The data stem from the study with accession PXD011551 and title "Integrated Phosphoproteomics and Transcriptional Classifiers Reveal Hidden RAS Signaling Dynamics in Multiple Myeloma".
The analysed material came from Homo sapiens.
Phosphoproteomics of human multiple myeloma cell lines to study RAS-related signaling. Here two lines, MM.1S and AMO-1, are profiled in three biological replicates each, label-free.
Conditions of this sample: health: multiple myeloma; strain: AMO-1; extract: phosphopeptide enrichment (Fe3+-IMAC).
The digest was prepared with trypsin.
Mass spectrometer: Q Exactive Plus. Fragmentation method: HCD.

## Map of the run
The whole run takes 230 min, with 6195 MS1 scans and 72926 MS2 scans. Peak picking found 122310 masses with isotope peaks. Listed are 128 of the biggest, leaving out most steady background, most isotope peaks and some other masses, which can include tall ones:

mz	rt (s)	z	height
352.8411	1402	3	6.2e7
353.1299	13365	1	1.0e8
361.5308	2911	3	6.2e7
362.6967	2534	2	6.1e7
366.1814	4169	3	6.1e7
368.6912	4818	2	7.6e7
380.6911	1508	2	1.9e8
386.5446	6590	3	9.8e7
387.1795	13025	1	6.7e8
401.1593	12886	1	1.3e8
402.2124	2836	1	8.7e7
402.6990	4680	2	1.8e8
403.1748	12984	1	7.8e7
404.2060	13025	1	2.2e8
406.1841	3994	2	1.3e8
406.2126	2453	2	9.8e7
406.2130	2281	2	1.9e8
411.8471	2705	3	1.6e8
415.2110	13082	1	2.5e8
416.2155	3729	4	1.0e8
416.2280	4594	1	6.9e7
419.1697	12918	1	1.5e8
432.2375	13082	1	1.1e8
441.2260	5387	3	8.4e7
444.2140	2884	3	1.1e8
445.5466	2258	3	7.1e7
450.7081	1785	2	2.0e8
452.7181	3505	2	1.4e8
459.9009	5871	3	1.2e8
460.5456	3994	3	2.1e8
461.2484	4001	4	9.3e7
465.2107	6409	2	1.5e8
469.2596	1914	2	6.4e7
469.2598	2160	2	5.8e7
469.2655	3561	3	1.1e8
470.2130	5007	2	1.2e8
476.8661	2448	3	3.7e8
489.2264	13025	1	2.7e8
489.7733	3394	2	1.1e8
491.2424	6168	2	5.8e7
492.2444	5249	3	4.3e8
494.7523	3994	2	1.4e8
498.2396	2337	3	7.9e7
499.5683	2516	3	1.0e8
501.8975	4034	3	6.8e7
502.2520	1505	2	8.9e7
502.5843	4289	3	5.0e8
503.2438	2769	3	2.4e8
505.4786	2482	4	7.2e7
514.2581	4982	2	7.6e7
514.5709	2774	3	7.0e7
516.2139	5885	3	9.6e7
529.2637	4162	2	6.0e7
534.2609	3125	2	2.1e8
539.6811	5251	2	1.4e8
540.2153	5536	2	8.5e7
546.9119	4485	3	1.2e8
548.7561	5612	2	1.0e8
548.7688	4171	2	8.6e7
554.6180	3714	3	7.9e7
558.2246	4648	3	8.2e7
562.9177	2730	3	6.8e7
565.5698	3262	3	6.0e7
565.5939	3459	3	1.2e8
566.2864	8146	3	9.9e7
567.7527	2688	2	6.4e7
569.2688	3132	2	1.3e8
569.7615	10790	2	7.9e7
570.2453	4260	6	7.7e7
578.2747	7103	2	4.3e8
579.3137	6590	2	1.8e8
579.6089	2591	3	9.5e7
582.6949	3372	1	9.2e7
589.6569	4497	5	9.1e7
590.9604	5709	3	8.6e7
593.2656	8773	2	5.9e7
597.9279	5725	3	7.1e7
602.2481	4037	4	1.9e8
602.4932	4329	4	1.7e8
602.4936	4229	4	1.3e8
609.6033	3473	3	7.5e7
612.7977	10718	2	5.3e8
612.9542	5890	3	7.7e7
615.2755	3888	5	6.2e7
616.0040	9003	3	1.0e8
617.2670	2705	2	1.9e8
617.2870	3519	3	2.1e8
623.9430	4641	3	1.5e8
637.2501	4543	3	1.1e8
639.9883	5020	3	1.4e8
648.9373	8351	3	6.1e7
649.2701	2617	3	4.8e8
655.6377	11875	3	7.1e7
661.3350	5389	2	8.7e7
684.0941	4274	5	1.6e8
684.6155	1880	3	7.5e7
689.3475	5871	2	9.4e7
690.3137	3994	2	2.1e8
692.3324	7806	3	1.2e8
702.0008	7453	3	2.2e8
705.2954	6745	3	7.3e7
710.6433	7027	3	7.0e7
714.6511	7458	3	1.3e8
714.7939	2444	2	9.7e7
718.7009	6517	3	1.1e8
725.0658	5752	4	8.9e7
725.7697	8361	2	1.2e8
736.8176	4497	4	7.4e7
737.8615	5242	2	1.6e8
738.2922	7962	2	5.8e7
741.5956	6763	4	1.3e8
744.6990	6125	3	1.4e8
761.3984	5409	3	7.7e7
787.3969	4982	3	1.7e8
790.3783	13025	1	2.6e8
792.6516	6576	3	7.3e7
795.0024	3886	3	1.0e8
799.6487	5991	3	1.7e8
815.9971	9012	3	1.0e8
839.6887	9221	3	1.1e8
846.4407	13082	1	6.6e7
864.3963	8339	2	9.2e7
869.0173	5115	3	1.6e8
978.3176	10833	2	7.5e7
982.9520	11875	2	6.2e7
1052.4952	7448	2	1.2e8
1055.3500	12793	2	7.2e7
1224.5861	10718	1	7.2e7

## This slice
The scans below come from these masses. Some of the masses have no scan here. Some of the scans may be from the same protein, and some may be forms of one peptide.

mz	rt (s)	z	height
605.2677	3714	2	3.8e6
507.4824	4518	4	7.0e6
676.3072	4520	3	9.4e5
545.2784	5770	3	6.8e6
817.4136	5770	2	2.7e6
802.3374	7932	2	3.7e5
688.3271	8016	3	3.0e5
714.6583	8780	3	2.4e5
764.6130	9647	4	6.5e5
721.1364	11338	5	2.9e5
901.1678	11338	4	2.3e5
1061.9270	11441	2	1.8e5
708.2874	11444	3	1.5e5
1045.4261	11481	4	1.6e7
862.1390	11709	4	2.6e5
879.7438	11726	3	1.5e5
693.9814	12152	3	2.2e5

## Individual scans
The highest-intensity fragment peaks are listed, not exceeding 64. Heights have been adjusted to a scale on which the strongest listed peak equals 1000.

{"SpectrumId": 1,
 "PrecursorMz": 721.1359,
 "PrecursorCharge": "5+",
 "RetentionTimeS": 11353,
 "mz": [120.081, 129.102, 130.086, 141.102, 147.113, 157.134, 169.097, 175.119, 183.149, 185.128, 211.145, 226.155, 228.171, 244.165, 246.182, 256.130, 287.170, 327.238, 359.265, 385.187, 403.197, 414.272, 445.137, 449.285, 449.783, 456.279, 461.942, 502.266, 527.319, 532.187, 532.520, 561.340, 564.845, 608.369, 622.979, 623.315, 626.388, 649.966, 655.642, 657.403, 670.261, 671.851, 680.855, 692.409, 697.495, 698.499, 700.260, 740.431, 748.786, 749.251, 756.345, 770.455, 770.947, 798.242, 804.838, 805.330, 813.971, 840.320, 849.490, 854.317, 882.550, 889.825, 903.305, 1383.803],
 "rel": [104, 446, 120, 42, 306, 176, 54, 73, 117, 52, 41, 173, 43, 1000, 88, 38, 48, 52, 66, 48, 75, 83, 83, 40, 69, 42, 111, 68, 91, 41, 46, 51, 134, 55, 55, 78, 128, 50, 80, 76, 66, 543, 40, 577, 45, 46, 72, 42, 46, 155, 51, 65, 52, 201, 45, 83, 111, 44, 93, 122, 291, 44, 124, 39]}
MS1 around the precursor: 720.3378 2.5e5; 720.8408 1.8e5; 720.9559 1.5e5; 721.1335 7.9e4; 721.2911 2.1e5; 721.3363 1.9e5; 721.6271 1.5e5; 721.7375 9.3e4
Identified fragments: imm(F) 120.081, y(1) 175.119, internal-PAS 256.130, internal-PASF 403.197, y(13)+++ 461.942, internal-PASFV 502.266, y(10)++ 564.845, y(11)++ 608.369, y(6) 657.403, y(13)++ 692.409, b(13)-H3PO4++ 749.251, y(15)++ 770.455, b(13)++ 798.242, y(16)++ 813.971, y(17)++ 849.490, b(15)-H3PO4++ 854.317, y(8) 882.550, b(15)++ 903.305, y(13) 1383.803
Candidate sequences:
1. RHDS(ph)S(ph)GSGHS(ph)AFEPLVASGVPASFVPKPGSLKR (confidence 25%)
2. RHDSS(ph)GS(ph)GHS(ph)AFEPLVASGVPASFVPKPGSLKR (confidence 25%)
3. RHDS(ph)SGS(ph)GHS(ph)AFEPLVASGVPASFVPKPGSLKR (confidence 25%)
4. RHDS(ph)S(ph)GS(ph)GHSAFEPLVASGVPASFVPKPGSLKR (confidence 15%)
Protein: Nuclear envelope pore membrane protein POM 121C (POM121C, A8CG34)

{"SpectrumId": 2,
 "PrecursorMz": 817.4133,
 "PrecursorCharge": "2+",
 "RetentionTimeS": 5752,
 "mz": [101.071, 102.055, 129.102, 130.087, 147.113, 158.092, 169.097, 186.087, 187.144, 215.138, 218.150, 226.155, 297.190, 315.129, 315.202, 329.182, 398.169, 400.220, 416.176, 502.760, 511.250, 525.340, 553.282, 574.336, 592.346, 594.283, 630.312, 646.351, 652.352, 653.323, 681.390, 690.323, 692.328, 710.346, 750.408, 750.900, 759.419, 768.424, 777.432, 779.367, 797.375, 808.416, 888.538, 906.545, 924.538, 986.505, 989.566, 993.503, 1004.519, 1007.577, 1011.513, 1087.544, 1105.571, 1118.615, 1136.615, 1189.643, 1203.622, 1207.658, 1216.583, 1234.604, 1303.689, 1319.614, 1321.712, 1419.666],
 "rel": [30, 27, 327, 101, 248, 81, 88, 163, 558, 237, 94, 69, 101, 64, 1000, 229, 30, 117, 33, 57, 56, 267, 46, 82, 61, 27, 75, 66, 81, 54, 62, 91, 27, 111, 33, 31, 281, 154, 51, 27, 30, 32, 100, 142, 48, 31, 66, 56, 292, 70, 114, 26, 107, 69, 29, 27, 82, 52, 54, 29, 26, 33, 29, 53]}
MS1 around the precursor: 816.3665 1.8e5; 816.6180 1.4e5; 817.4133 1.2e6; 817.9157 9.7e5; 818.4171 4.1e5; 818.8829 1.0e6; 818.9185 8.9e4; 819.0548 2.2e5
Identified fragments: imm(E) 102.055, y(1)-H2O 129.102, y(1)-NH3 130.087, y(1) 147.113, internal-NA-CO 158.092, internal-PA 169.097, internal-NA 186.087, a(2) 187.144, b(2) 215.138, y(2) 218.150, internal-PK 226.155, y(3)-H2O 297.190, internal-NAE 315.129, y(3) 315.202, b(3) 329.182, b(4) 400.220, internal-NAET 416.176, y(9)++ 502.760, b(5)-H2O 511.250, y(5) 525.340, y(10)++ 553.282, b(6) 630.312, y(12)++ 653.323, y(7)-H3PO4 681.390, internal-PKSS(ph)PL 690.323, y(6) 692.328, y(13)++ 710.346, precursor-H3PO4++ 768.424, y(7) 779.367, precursor-H2O++ 808.416, y(9)-H3PO4 906.545, y(9)-H2O 986.505, y(9) 1004.519, y(10)-H3PO4 1007.577, b(10)-H3PO4 1011.513, y(10)-H2O 1087.544, y(10) 1105.571, y(11)-H3PO4 1136.615, y(12)-H3PO4 1207.658, y(11)-H2O 1216.583, y(11) 1234.604, b(12) 1319.614, y(13)-H3PO4 1321.712, y(13) 1419.666
Candidate sequences:
1. TLNAETPKSS(ph)PLPAK (confidence 90%)
2. TLNAETPKS(ph)SPLPAK (confidence 10%)
Protein: 7SK snRNA methylphosphate capping enzyme (MEPCE, Q7L2J0)

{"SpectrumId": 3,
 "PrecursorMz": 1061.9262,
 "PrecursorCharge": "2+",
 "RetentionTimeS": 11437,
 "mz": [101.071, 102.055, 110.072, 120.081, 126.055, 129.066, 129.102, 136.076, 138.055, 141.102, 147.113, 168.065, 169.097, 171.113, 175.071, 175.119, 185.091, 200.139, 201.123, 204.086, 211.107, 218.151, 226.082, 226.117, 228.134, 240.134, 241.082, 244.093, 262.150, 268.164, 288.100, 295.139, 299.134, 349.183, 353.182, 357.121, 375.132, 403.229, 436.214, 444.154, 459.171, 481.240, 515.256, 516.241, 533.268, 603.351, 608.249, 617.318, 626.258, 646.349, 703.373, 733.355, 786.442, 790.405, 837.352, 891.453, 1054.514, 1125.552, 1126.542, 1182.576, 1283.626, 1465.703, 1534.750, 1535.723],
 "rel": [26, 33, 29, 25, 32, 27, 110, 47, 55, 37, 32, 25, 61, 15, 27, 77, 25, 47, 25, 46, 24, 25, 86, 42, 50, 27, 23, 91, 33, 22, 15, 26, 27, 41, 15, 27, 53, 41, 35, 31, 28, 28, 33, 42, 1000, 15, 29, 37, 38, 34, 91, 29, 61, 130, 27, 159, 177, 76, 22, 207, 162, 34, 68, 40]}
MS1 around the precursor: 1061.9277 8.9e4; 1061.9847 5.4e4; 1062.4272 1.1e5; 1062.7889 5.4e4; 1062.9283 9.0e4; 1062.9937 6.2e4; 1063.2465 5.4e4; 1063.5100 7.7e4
Identified fragments: internal-GA-CO 101.071, internal-GA 129.066, imm(Y) 136.076, internal-GI 171.113, b(2) 175.071, y(1) 175.119, internal-PS 185.091, b(3)-H3PO4 244.093, y(2) 262.150, internal-GIP 268.164, y(3) 349.183, b(4)-H3PO4 375.132, y(4) 436.214, y(5)-H2O 515.256, y(5)-NH3 516.241, y(5) 533.268, y(6) 646.349, y(7) 703.373, y(8) 790.405, y(9) 891.453, y(10) 1054.514, y(11) 1125.552, y(12) 1182.576, y(13) 1283.626
Candidate sequences:
1. SSS(ph)MSS(ph)LTGAYTSGIPSSSR (confidence 45%)
2. SSS(ph)MS(ph)SLTGAYTSGIPSSSR (confidence 20%)
3. SSSMS(ph)S(ph)LTGAYTSGIPSSSR (confidence 20%)
Protein: Nuclear envelope pore membrane protein POM 121C (POM121C, A8CG34)

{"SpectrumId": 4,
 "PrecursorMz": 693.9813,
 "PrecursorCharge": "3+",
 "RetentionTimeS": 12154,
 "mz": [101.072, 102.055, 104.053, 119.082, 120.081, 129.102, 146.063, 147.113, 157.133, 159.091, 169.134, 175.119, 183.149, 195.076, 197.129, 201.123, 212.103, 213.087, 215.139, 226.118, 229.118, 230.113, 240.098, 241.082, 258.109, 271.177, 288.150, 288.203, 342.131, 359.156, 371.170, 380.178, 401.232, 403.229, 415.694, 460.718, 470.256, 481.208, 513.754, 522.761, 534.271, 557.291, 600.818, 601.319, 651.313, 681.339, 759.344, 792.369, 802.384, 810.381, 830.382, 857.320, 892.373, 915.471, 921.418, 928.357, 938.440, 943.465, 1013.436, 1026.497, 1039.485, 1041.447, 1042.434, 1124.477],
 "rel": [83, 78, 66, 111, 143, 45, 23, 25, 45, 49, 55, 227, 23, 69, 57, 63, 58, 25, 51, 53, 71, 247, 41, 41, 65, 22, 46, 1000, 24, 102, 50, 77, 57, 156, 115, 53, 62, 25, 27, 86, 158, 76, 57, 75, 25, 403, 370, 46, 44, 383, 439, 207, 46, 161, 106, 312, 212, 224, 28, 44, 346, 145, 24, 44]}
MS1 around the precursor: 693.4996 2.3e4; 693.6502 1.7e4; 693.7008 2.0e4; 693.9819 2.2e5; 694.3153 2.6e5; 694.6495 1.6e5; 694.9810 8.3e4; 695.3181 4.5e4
Identified fragments: imm(Q) 101.072, imm(E) 102.055, imm(M) 104.053, imm(F) 120.081, y(1) 175.119, internal-IT-H2O 197.129, b(3)++ 201.123, internal-TQ-H2O 212.103, internal-IT 215.139, internal-DL 229.118, internal-TQ 230.113, internal-QE-H2O 240.098, internal-QE 258.109, y(2)-NH3 271.177, b(2) 288.150, y(2) 288.203, internal-TQE 359.156, b(7)-H3PO4++ 380.178, b(3) 401.232, y(3) 403.229, b(8)-H3PO4++ 415.694, y(7)-H2O++ 460.718, b(4)-H3PO4 470.256, b(10)-H3PO4++ 522.761, y(4) 534.271, b(5)-H3PO4 557.291, b(12)-H3PO4++ 651.313, y(5) 681.339, b(7)-H3PO4 759.344, y(6)-H2O 792.369, y(6) 810.381, b(8)-H3PO4 830.382, b(7) 857.320, y(7)-NH3 921.418, b(8) 928.357, y(7) 938.440, b(9)-H3PO4 943.465, y(8) 1039.485, b(9) 1041.447, b(10)-H2O 1124.477
Candidate sequences:
1. RMLS(ph)SSDAITQEFMDLR (confidence 60%)
2. RMLSS(ph)SDAITQEFMDLR (confidence 25%)
3. RMLSSS(ph)DAITQEFMDLR (confidence 10%)
Protein: Microtubule-actin cross-linking factor 1, isoforms 1/2/3/4/5 (MACF1, Q9UPN3)

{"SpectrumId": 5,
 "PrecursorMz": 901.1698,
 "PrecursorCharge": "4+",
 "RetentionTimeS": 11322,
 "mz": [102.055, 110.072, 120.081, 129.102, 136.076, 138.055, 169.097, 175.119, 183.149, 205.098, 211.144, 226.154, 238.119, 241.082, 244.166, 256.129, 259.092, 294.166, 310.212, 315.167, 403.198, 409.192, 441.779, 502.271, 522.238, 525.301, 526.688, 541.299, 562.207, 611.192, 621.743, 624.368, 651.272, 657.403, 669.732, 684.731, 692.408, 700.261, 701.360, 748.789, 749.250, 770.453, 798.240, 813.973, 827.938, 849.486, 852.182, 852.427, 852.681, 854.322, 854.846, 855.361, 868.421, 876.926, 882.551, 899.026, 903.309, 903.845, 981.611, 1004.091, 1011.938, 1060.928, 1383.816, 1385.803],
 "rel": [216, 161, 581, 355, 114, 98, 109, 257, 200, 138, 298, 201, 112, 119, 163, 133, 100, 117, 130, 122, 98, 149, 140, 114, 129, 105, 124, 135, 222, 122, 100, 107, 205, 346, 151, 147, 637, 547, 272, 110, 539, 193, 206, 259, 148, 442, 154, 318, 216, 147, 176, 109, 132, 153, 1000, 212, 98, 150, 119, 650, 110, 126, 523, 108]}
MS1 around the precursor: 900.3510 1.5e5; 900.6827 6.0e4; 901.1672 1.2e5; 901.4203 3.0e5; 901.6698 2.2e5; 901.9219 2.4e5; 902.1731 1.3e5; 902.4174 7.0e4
Identified fragments: imm(E) 102.055, imm(H) 110.072, imm(F) 120.081, internal-PA 169.097, y(1) 175.119, internal-PL-CO 183.149, b(3)++ 205.098, internal-PL 211.144, internal-PK 226.154, internal-PAS-H2O 238.119, internal-PAS 256.129, b(2) 294.166, internal-PLV 310.212, internal-VASG 315.167, internal-PASF 403.198, b(3) 409.192, y(8)++ 441.779, internal-PLVASG 525.301, b(11)-H3PO4++ 611.192, y(6) 657.403, y(20)+++ 669.732, b(12)-H3PO4++ 684.731, y(13)++ 692.408, b(13)-H3PO4++ 749.250, y(15)++ 770.453, b(13)++ 798.240, y(16)++ 813.973, y(17)++ 849.486, b(15)-H3PO4++ 854.322, y(8) 882.551, y(18)++ 899.026, b(15)++ 903.309, b(16)-H3PO4++ 903.845, y(9) 981.611, y(20)++ 1004.091, b(20)-H3PO4++ 1060.928, y(13) 1383.816
Candidate sequences:
1. RHDS(ph)SGS(ph)GHS(ph)AFEPLVASGVPASFVPKPGSLKR (confidence 25%)
2. RHDS(ph)S(ph)GSGHS(ph)AFEPLVASGVPASFVPKPGSLKR (confidence 25%)
3. RHDSS(ph)GS(ph)GHS(ph)AFEPLVASGVPASFVPKPGSLKR (confidence 20%)
4. RHDS(ph)S(ph)GS(ph)GHSAFEPLVASGVPASFVPKPGSLKR (confidence 15%)
Protein: Nuclear envelope pore membrane protein POM 121C (POM121C, A8CG34)

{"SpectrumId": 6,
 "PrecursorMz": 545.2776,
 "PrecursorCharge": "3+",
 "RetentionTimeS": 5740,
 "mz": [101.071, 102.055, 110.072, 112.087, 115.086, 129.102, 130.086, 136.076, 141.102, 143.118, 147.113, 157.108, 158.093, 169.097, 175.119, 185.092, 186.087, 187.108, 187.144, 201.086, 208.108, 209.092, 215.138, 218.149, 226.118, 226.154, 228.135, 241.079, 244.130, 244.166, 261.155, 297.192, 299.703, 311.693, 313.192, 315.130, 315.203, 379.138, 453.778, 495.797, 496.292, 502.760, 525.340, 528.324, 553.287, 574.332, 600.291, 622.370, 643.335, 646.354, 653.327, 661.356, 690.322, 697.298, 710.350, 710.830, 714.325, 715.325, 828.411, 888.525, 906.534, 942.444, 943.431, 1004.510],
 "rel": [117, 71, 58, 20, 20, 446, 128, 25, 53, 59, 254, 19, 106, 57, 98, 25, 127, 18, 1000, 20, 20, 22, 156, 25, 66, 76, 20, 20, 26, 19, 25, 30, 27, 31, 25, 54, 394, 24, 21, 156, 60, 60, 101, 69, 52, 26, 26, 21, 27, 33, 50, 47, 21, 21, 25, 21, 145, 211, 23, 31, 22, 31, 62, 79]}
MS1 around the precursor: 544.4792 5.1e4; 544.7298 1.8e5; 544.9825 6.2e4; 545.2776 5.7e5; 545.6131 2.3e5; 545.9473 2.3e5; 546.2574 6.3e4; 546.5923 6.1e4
The same neutral mass as scan 2, at another charge and at about the same time. Shared peaks include that scan's y(2), y(3), y(5), y(9), y(9)++, y(10)++, y(12)++ and y(13)++.
Identified fragments: imm(E) 102.055, y(1)-H2O 129.102, y(1)-NH3 130.086, internal-PA-CO 141.102, y(1) 147.113, internal-NA-CO 158.093, internal-PA 169.097, internal-NA 186.087, a(2) 187.144, internal-AE 201.086, b(2) 215.138, y(2) 218.149, internal-PK 226.154, internal-LN 228.135, y(3)-H2O 297.192, internal-NAE 315.130, y(3) 315.203, y(9)-H3PO4++ 453.778, y(9)++ 502.760, y(5) 525.340, y(10)++ 553.287, y(12)++ 653.327, y(13)-H3PO4++ 661.356, internal-PKSS(ph)PL 690.322, y(13)++ 710.350, y(9)-H3PO4 906.534, y(9) 1004.510
Candidate sequences:
1. TLNAETPKSS(ph)PLPAK (confidence 85%)
2. TLNAETPKS(ph)SPLPAK (confidence 15%)
Protein: 7SK snRNA methylphosphate capping enzyme (MEPCE, Q7L2J0)

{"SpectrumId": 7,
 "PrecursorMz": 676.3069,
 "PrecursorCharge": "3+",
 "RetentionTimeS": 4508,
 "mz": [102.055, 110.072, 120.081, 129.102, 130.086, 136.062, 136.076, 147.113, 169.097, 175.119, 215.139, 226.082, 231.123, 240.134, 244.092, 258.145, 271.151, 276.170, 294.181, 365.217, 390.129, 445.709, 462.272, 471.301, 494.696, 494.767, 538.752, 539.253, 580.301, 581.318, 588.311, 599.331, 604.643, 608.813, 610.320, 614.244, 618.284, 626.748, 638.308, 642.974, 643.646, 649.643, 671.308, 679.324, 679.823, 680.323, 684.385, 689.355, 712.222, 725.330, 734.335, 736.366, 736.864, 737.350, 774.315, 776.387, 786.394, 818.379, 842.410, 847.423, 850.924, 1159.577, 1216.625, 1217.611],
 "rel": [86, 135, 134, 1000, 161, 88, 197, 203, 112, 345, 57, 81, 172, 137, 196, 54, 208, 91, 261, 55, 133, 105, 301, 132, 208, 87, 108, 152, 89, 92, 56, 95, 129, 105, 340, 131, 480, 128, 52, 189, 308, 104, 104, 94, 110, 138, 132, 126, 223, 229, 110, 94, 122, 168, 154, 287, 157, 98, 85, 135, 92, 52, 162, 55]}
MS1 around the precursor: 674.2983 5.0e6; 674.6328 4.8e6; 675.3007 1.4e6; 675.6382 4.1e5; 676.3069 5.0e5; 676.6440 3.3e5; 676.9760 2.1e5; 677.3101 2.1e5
Identified fragments: imm(H) 110.072, imm(F) 120.081, y(1)-H2O 129.102, y(1)-NH3 130.086, y(1) 147.113, b(2) 271.151, y(2)-H2O 276.170, y(2) 294.181, y(3) 365.217, y(4) 462.272, y(9)++ 494.767, y(12)++ 580.301, y(5) 599.331, y(13)++ 608.813, b(5)-H3PO4 614.244, precursor-H3PO4+++ 643.646, b(5) 712.222, b(15)-H3PO4++ 734.335, b(15)-H2O++ 774.315, b(17)-H3PO4++ 818.379, y(13) 1216.625
Candidate sequences:
1. RNS(ph)C(cam)NVGGGGGGFKHPAFK (confidence 99%)
Protein: 7SK snRNA methylphosphate capping enzyme (MEPCE, Q7L2J0)

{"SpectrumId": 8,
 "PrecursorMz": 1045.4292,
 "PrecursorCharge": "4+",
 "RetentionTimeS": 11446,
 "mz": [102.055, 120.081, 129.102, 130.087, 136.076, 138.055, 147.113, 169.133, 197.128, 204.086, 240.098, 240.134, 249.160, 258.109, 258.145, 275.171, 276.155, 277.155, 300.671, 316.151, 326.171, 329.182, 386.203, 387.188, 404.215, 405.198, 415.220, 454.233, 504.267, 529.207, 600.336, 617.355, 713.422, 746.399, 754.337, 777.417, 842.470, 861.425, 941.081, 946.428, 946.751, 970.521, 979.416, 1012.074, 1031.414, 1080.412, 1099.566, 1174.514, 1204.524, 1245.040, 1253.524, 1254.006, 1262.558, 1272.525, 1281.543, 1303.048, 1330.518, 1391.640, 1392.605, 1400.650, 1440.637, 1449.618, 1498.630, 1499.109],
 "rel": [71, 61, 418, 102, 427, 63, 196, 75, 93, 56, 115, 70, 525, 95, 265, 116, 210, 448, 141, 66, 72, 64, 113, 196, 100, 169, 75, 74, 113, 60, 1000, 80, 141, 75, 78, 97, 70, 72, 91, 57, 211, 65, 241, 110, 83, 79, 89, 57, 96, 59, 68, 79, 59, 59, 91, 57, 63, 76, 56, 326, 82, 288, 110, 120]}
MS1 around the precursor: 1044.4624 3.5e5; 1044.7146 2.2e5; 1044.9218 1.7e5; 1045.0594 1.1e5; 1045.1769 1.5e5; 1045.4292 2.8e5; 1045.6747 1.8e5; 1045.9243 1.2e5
Identified fragments: imm(E) 102.055, y(1)-H2O 129.102, y(1)-NH3 130.087, y(1) 147.113, b(4) 387.188, y(6) 754.337, y(19)++ 1031.414
Candidate sequences:
1. GELSDLGAEDGWTM(ox)DAEADHSGGSDRNSMDSVDSC(cam)C(cam)SLK at M+1 (confidence 45%)
2. GELSDLGAEDGWTMDAEADHSGGSDRNSM(ox)DSVDSC(cam)C(cam)SLK at M+1 (confidence 10%)
Protein: A-kinase anchor protein 1, mitochondrial (AKAP1, Q92667), if the peptide is right

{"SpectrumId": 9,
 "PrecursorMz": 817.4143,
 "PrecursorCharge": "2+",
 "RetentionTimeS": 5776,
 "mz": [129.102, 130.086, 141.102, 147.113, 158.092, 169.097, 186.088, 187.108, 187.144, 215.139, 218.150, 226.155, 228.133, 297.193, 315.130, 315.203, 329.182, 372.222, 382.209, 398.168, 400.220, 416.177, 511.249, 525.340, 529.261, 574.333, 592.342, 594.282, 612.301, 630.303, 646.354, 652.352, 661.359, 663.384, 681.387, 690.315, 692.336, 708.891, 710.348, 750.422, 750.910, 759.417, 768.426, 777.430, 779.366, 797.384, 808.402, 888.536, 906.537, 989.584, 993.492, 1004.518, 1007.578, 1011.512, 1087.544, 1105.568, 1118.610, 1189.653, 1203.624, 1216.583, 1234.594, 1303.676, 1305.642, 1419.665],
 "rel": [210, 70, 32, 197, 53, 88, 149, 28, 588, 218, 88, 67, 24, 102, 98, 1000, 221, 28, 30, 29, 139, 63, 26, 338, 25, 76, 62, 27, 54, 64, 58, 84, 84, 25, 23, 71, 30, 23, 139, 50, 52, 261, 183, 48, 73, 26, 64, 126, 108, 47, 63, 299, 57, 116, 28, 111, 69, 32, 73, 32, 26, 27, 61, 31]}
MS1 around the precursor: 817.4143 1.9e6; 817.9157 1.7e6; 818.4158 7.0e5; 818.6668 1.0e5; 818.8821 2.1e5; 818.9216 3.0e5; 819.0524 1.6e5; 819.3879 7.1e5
Same precursor as scan 2 and at about the same time. Recurring here: that scan's y(2), y(3), y(5), y(6), y(7), y(9), y(10) and y(13)++.
Identified fragments: y(1)-H2O 129.102, y(1)-NH3 130.086, internal-PA-CO 141.102, y(1) 147.113, internal-NA-CO 158.092, internal-PA 169.097, internal-NA 186.088, a(2) 187.144, b(2) 215.139, y(2) 218.150, internal-PK 226.155, internal-LN 228.133, y(3)-H2O 297.193, internal-NAE 315.130, y(3) 315.203, b(3) 329.182, a(4) 372.222, b(4)-H2O 382.209, b(4) 400.220, internal-NAET 416.177, b(5)-H2O 511.249, y(5) 525.340, b(5) 529.261, b(6)-H2O 612.301, b(6) 630.303, y(13)-H3PO4++ 661.359, y(7)-H3PO4 681.387, y(6) 692.336, y(13)++ 710.348, precursor-H3PO4++ 768.426, y(7) 779.366, precursor-H2O++ 808.402, y(9)-H3PO4 906.537, y(9) 1004.518, y(10)-H3PO4 1007.578, b(10)-H3PO4 1011.512, y(10)-H2O 1087.544, y(10) 1105.568, y(12) 1305.642
Candidate sequences:
1. TLNAETPKSS(ph)PLPAK (confidence 95%)
Protein: 7SK snRNA methylphosphate capping enzyme (MEPCE, Q7L2J0)

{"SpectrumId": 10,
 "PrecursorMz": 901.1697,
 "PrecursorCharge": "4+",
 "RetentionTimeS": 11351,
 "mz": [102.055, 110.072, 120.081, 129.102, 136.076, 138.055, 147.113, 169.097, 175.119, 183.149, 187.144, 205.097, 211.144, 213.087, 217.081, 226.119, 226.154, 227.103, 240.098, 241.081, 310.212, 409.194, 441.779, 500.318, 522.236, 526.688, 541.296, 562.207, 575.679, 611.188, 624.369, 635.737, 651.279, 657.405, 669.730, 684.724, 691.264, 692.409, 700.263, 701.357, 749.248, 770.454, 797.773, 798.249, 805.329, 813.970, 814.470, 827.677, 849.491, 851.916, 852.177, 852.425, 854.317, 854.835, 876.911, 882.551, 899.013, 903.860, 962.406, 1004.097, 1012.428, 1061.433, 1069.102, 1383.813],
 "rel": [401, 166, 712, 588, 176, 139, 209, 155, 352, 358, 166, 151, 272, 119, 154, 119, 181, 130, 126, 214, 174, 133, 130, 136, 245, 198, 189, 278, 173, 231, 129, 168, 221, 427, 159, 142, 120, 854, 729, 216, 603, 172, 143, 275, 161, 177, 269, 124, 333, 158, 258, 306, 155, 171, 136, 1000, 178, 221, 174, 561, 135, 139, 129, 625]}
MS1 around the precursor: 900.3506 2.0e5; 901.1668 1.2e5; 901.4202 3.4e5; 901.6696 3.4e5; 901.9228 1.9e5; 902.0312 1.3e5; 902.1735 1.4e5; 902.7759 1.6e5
Identified fragments: imm(E) 102.055, imm(H) 110.072, imm(F) 120.081, internal-PA 169.097, y(1) 175.119, internal-PL-CO 183.149, internal-PL 211.144, internal-PK 226.154, internal-EP 227.103, internal-PLV 310.212, b(3) 409.194, y(8)++ 441.779, b(10)-H3PO4++ 575.679, y(6) 657.405, y(20)+++ 669.730, b(12)-H3PO4++ 684.724, y(13)++ 692.409, b(13)-H3PO4++ 749.248, y(15)++ 770.454, b(14)-H3PO4++ 797.773, y(16)++ 813.970, y(16)++ isotope 814.470, y(17)++ 849.491, b(15)-H3PO4++ 854.317, y(8) 882.551, b(16)-H3PO4++ 903.860, y(20)++ 1004.097, y(13) 1383.813
Candidate sequences:
1. RHDS(ph)SGS(ph)GHS(ph)AFEPLVASGVPASFVPKPGSLKR (confidence 25%)
2. RHDS(ph)S(ph)GSGHS(ph)AFEPLVASGVPASFVPKPGSLKR (confidence 20%)
3. RHDS(ph)S(ph)GS(ph)GHSAFEPLVASGVPASFVPKPGSLKR (confidence 20%)
4. RHDSS(ph)GS(ph)GHS(ph)AFEPLVASGVPASFVPKPGSLKR (confidence 20%)
Protein: Nuclear envelope pore membrane protein POM 121C (POM121C, A8CG34)

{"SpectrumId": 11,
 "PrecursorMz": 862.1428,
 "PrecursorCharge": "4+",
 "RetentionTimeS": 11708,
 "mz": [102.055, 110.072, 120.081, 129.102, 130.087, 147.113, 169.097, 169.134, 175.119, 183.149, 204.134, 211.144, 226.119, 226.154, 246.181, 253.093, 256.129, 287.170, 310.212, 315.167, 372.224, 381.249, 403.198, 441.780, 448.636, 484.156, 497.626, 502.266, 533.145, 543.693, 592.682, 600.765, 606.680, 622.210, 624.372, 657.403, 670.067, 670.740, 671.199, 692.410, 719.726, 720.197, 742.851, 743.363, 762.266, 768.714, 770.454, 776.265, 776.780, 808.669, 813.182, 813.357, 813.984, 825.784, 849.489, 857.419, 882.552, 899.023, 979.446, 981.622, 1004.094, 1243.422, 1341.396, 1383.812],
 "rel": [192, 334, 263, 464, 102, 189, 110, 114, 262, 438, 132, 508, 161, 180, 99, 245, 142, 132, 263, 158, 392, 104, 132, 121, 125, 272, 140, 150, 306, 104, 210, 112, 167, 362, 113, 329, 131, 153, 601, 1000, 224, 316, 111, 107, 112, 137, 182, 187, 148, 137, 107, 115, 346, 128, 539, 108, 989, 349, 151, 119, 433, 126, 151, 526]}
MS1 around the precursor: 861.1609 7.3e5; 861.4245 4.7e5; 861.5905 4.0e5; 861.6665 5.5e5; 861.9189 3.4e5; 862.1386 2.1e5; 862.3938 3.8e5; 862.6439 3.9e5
Identified fragments: imm(E) 102.055, imm(H) 110.072, imm(F) 120.081, internal-PA 169.097, y(1) 175.119, internal-PL-CO 183.149, internal-PL 211.144, internal-PK 226.154, b(2) 253.093, internal-PAS 256.129, internal-PLV 310.212, internal-VASG 315.167, internal-PLVA 381.249, internal-PASF 403.198, y(8)++ 441.780, b(9)-H3PO4++ 497.626, internal-PASFV 502.266, b(10)-H3PO4++ 533.145, b(11)-H3PO4++ 606.680, y(6) 657.403, b(12)-H3PO4++ 671.199, y(13)++ 692.410, b(13)-H3PO4++ 719.726, b(13)++ 768.714, y(15)++ 770.454, b(14)-H3PO4++ 776.265, y(17)++ 849.489, y(8) 882.552, y(18)++ 899.023, y(9) 981.622, y(20)++ 1004.094, b(12)-H3PO4 1341.396, y(13) 1383.812
Candidate sequences:
1. HDS(ph)SGS(ph)GHS(ph)AFEPLVASGVPASFVPKPGSLKR (confidence 25%)
2. HDS(ph)S(ph)GSGHS(ph)AFEPLVASGVPASFVPKPGSLKR (confidence 25%)
3. HDS(ph)S(ph)GS(ph)GHSAFEPLVASGVPASFVPKPGSLKR (confidence 20%)
4. HDSS(ph)GS(ph)GHS(ph)AFEPLVASGVPASFVPKPGSLKR (confidence 20%)
Protein: Nuclear envelope pore membrane protein POM 121C (POM121C, A8CG34)

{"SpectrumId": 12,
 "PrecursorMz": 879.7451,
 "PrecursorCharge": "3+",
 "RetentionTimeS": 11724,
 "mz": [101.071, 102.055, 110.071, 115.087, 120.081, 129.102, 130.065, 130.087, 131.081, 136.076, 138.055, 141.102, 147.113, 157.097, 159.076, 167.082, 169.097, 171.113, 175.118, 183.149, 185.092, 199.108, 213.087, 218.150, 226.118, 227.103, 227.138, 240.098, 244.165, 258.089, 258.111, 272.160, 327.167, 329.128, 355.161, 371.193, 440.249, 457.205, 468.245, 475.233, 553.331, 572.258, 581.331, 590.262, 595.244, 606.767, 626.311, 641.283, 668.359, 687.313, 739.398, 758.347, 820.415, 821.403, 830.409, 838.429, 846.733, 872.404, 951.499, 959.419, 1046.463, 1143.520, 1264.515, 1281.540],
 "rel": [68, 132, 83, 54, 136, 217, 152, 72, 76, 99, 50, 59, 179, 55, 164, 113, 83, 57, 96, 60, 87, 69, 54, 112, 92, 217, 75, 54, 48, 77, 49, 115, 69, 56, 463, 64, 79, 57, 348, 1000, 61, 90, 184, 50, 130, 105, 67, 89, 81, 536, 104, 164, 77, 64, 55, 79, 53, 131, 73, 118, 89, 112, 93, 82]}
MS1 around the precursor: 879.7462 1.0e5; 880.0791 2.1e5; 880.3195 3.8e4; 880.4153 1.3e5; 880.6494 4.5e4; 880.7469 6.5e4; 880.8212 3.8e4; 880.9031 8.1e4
Identified fragments: imm(Q) 101.071, imm(E) 102.055, y(1)-H2O 129.102, y(1)-NH3 130.087, a(2) 131.081, internal-AP-CO 141.102, y(1) 147.113, internal-PS-CO 157.097, b(2) 159.076, internal-PS-H2O 167.082, internal-AP 169.097, internal-PS 185.092, internal-PE-CO 199.108, internal-PD 213.087, y(2) 218.150, internal-PE 227.103, a(3) 244.165, internal-PC(cam) 258.089, b(3) 272.160, internal-PC(cam)A 329.128, internal-PEQ 355.161, internal-EQI 371.193, internal-PSSNA 457.205, internal-IPEQ 468.245, y(4) 475.233, y(11)++ 572.258, internal-PEQII 581.331, y(5) 590.262, y(12)-H3PO4++ 606.767, b(6) 626.311, internal-PEQIIS 668.359, y(6) 687.313, b(7) 739.398, y(7) 758.347, y(9) 959.419, y(10) 1046.463
Candidate sequences:
1. SAIPEQIISSTLSS(ph)PSSNAPDPC(cam)AK (confidence 75%)
2. SAIPEQIISSTLS(ph)SPSSNAPDPC(cam)AK (confidence 10%)
Protein: Nuclear envelope pore membrane protein POM 121C (POM121C, A8CG34) (or a close relative)

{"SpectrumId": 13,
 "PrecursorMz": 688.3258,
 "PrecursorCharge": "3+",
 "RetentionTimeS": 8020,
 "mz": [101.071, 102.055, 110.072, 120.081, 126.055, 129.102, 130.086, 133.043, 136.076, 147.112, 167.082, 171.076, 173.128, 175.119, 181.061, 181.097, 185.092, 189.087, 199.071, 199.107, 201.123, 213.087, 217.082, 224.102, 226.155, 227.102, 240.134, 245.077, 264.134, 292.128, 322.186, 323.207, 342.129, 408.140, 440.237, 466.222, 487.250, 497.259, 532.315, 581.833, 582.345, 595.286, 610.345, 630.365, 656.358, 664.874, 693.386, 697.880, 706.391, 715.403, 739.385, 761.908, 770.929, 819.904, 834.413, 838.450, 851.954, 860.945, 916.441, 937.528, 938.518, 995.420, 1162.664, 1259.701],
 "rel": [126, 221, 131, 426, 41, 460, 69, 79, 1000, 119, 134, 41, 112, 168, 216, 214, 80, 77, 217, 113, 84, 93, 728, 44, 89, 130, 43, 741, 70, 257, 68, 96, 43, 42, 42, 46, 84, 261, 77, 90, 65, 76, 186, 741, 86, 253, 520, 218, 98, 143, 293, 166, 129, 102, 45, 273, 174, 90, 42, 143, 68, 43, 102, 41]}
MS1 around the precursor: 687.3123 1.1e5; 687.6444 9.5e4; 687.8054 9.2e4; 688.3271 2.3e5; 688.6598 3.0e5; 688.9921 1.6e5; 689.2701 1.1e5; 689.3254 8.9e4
Identified fragments: imm(Q) 101.071, imm(E) 102.055, imm(H) 110.072, imm(Y) 136.076, y(1) 175.119, a(2) 217.082, internal-PK 226.155, b(2) 245.077, internal-YQ-CO 264.134, internal-YQ 292.128, internal-PPK 323.207, b(3) 408.140, y(3) 440.237, y(4) 497.259, y(10)++ 581.833, y(5) 610.345, y(11)++ 630.365, y(12)-H3PO4++ 664.874, y(13)-H3PO4++ 715.403, y(6) 739.385, y(14)-NH3++ 819.904, y(7) 838.450, y(8) 937.528, y(10) 1162.664
Candidate sequences:
1. DEYQTS(ph)PPKVVEIGHQR (confidence 99%)
Protein: Microtubule-actin cross-linking factor 1, isoforms 1/2/3/4/5 (MACF1, Q9UPN3)

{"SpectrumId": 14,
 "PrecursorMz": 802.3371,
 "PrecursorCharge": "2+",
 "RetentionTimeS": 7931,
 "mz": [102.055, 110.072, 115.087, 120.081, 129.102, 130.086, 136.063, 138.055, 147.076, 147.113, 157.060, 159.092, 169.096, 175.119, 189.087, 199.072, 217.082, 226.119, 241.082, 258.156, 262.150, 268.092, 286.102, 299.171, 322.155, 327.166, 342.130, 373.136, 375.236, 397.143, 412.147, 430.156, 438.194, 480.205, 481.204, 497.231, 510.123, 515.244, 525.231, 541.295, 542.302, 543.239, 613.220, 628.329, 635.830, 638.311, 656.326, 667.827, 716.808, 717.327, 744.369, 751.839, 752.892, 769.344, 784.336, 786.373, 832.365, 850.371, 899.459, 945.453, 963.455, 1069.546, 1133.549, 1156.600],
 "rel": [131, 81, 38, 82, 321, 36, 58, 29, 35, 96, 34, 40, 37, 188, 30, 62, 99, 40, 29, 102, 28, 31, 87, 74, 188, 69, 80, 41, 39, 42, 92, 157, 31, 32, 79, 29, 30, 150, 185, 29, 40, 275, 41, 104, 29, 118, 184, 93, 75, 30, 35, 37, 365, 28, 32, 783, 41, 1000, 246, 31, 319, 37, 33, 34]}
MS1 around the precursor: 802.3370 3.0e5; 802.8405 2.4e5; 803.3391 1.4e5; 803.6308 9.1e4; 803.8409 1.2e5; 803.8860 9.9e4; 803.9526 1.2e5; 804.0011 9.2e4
Identified fragments: imm(E) 102.055, y(1) 175.119, a(2) 189.087, b(2)-H2O 199.072, b(2) 217.082, y(2)-CH4SO 258.156, b(3)-H3PO4 286.102, y(2) 322.155, b(4)-H3PO4 373.136, b(5)-H3PO4 430.156, b(5)-H2O 510.123, b(6)-H3PO4 543.239, b(7)-H3PO4 656.326, y(7)-CH4SO 786.373, y(7)-H2O 832.365, y(7) 850.371, y(8)-CH4SO 899.459, y(8)-H2O 945.453, y(8) 963.455, y(11)-CH4SO 1156.600
Candidate sequences:
1. SES(ph)SGILPNTTDM(ox)R (confidence 75%)
2. SESS(ph)GILPNTTDM(ox)R (confidence 15%)
3. S(ph)ESSGILPNTTDM(ox)R (confidence 5%)
Protein: A-kinase anchor protein 1, mitochondrial (AKAP1, Q92667)

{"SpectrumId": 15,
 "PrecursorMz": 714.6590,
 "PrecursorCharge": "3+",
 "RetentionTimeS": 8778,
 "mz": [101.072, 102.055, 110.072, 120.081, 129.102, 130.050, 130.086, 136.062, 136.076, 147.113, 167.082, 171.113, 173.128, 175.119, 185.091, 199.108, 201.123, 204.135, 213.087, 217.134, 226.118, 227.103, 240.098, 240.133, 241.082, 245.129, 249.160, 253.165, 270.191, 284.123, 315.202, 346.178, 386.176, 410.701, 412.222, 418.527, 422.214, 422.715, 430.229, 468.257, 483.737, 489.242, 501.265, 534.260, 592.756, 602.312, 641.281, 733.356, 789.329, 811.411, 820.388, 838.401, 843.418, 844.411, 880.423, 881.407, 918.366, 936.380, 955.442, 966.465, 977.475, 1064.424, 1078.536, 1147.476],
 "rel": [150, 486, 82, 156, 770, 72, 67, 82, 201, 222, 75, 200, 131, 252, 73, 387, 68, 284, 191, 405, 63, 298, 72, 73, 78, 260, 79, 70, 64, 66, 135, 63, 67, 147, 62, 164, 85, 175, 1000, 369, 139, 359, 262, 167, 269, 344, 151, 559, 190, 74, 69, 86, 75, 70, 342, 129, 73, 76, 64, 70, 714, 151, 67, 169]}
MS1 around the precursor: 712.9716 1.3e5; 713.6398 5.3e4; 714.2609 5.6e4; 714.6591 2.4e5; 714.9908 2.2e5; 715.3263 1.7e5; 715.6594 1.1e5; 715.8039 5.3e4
Identified fragments: imm(Q) 101.072, imm(E) 102.055, imm(F) 120.081, y(1)-H2O 129.102, y(1)-NH3 130.086, y(1) 147.113, internal-TP-CO 171.113, internal-TP 199.108, y(2) 204.135, internal-PF-CO 217.134, internal-PE 227.103, internal-PF 245.129, b(2)-NH3 253.165, b(2) 270.191, internal-PEG 284.123, internal-TPF 346.178, y(4)-H2O 412.222, y(4) 430.229, b(4)-H3PO4 468.257, b(9)-H3PO4++ 483.737, y(9)++ 489.242, y(5) 501.265, b(10)-H3PO4++ 534.260, y(6) 602.312, y(7) 733.356, b(7)-H2O 789.329, b(8)-H3PO4 838.401, y(8) 880.423, b(8)-H2O 918.366, b(8) 936.380, b(9)-H3PO4 966.465, y(9) 977.475, y(10) 1078.536, b(10)-H2O 1147.476
Candidate sequences:
1. LRES(ph)PGSEQTPFMTAPEGK (confidence 99%)
Protein: Microtubule-actin cross-linking factor 1, isoforms 1/2/3/4/5 (MACF1, Q9UPN3)

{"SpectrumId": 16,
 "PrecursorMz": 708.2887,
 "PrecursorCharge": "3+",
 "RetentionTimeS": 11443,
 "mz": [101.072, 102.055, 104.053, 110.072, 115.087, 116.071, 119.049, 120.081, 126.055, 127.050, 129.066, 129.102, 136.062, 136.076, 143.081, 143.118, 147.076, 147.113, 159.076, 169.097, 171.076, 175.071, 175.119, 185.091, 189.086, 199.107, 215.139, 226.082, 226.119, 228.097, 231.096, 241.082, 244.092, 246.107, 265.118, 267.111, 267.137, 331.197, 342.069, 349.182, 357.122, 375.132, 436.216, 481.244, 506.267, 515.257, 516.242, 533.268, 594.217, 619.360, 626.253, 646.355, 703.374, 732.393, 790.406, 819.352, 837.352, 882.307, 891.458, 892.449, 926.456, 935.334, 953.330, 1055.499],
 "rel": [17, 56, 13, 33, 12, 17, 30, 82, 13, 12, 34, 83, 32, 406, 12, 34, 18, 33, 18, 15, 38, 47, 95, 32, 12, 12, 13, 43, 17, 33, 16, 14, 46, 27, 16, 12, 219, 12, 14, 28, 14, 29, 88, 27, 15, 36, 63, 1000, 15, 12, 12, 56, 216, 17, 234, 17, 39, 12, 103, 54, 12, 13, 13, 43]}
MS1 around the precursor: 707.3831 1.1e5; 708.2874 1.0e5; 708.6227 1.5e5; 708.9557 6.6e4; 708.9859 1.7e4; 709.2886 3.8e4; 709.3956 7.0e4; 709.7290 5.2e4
Identified fragments: internal-GA-CO 101.072, imm(M) 104.053, internal-GA 129.066, imm(Y) 136.076, a(2) 147.076, internal-TS-H2O 171.076, b(2) 175.071, y(1) 175.119, internal-PS 185.091, internal-TS 189.086, internal-TSG-H2O 228.097, b(3)-H3PO4 244.092, internal-TSG 246.107, internal-YT 265.118, y(5)++ 267.137, b(3) 342.069, y(3) 349.182, b(4)-H3PO4 375.132, y(4) 436.216, y(5)-H2O 515.257, y(5)-NH3 516.242, y(5) 533.268, y(6) 646.355, y(7) 703.374, y(8) 790.406, y(9) 891.458
Candidate sequences:
1. SSS(ph)MSSLT(ph)GAYTSGIPSSSR (confidence 25%)
2. SSS(ph)MSS(ph)LTGAYTSGIPSSSR (confidence 20%)
3. SSS(ph)MS(ph)SLTGAYTSGIPSSSR (confidence 15%)
4. SSS(ph)MSSLTGAY(ph)TSGIPSSSR (confidence 5%)
Protein: Nuclear envelope pore membrane protein POM 121C (POM121C, A8CG34), if the peptide is right

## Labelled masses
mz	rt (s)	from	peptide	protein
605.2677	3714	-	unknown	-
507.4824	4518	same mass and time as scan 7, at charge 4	RNS(ph)C(cam)NVGGGGGGFKHPAFK	MEPCE
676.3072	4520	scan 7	RNS(ph)C(cam)NVGGGGGGFKHPAFK	MEPCE
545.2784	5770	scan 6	TLNAETPKSS(ph)PLPAK (site uncertain)	MEPCE
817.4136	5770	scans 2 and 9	TLNAETPKSS(ph)PLPAK	MEPCE
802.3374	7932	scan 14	SES(ph)SGILPNTTDM(ox)R (site uncertain)	AKAP1
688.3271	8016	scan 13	DEYQTS(ph)PPKVVEIGHQR	MACF1
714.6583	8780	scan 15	LRES(ph)PGSEQTPFMTAPEGK	MACF1
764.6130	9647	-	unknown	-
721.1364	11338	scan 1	RHDS(ph)S(ph)GSGHS(ph)AFEPLVASGVPASFVPKPGSLKR (site uncertain)	POM121C
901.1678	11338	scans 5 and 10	RHDS(ph)SGS(ph)GHS(ph)AFEPLVASGVPASFVPKPGSLKR (site uncertain)	POM121C
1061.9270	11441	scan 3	SSS(ph)MSS(ph)LTGAYTSGIPSSSR (site uncertain)	POM121C
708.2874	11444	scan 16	SSS(ph)MSSLT(ph)GAYTSGIPSSSR (only a guess)	POM121C, if the peptide is right
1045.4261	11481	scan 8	GELSDLGAEDGWTM(ox)DAEADHSGGSDRNSMDSVDSC(cam)C(cam)SLK at M+1 (only a guess)	AKAP1, if the peptide is right
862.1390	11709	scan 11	HDS(ph)SGS(ph)GHS(ph)AFEPLVASGVPASFVPKPGSLKR (site uncertain)	POM121C
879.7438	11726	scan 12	SAIPEQIISSTLSS(ph)PSSNAPDPC(cam)AK (site uncertain)	POM121C (or a close relative)
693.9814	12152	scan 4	RMLS(ph)SSDAITQEFMDLR (site uncertain)	MACF1

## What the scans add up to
- Scans 1, 3, 5, 10, 11 and 12: 4 peptides of Nuclear envelope pore membrane protein POM 121C (POM121C, A8CG34). These scans cover residues 262-286, 319-351 and 368-387 of its 1229 residues. 1 of the peptides could also come from a close relative. Scan 16 may belong here too.
- Scans 2, 6, 7 and 9: 2 peptides of 7SK snRNA methylphosphate capping enzyme (MEPCE, Q7L2J0). These scans cover residues 150-168 and 208-222 of its 689 residues.
- Scans 4, 13 and 15: 3 peptides of Microtubule-actin cross-linking factor 1, isoforms 1/2/3/4/5 (MACF1, Q9UPN3). These scans cover residues 1373-1389, 2001-2017 and 3328-3346 of its 7388 residues.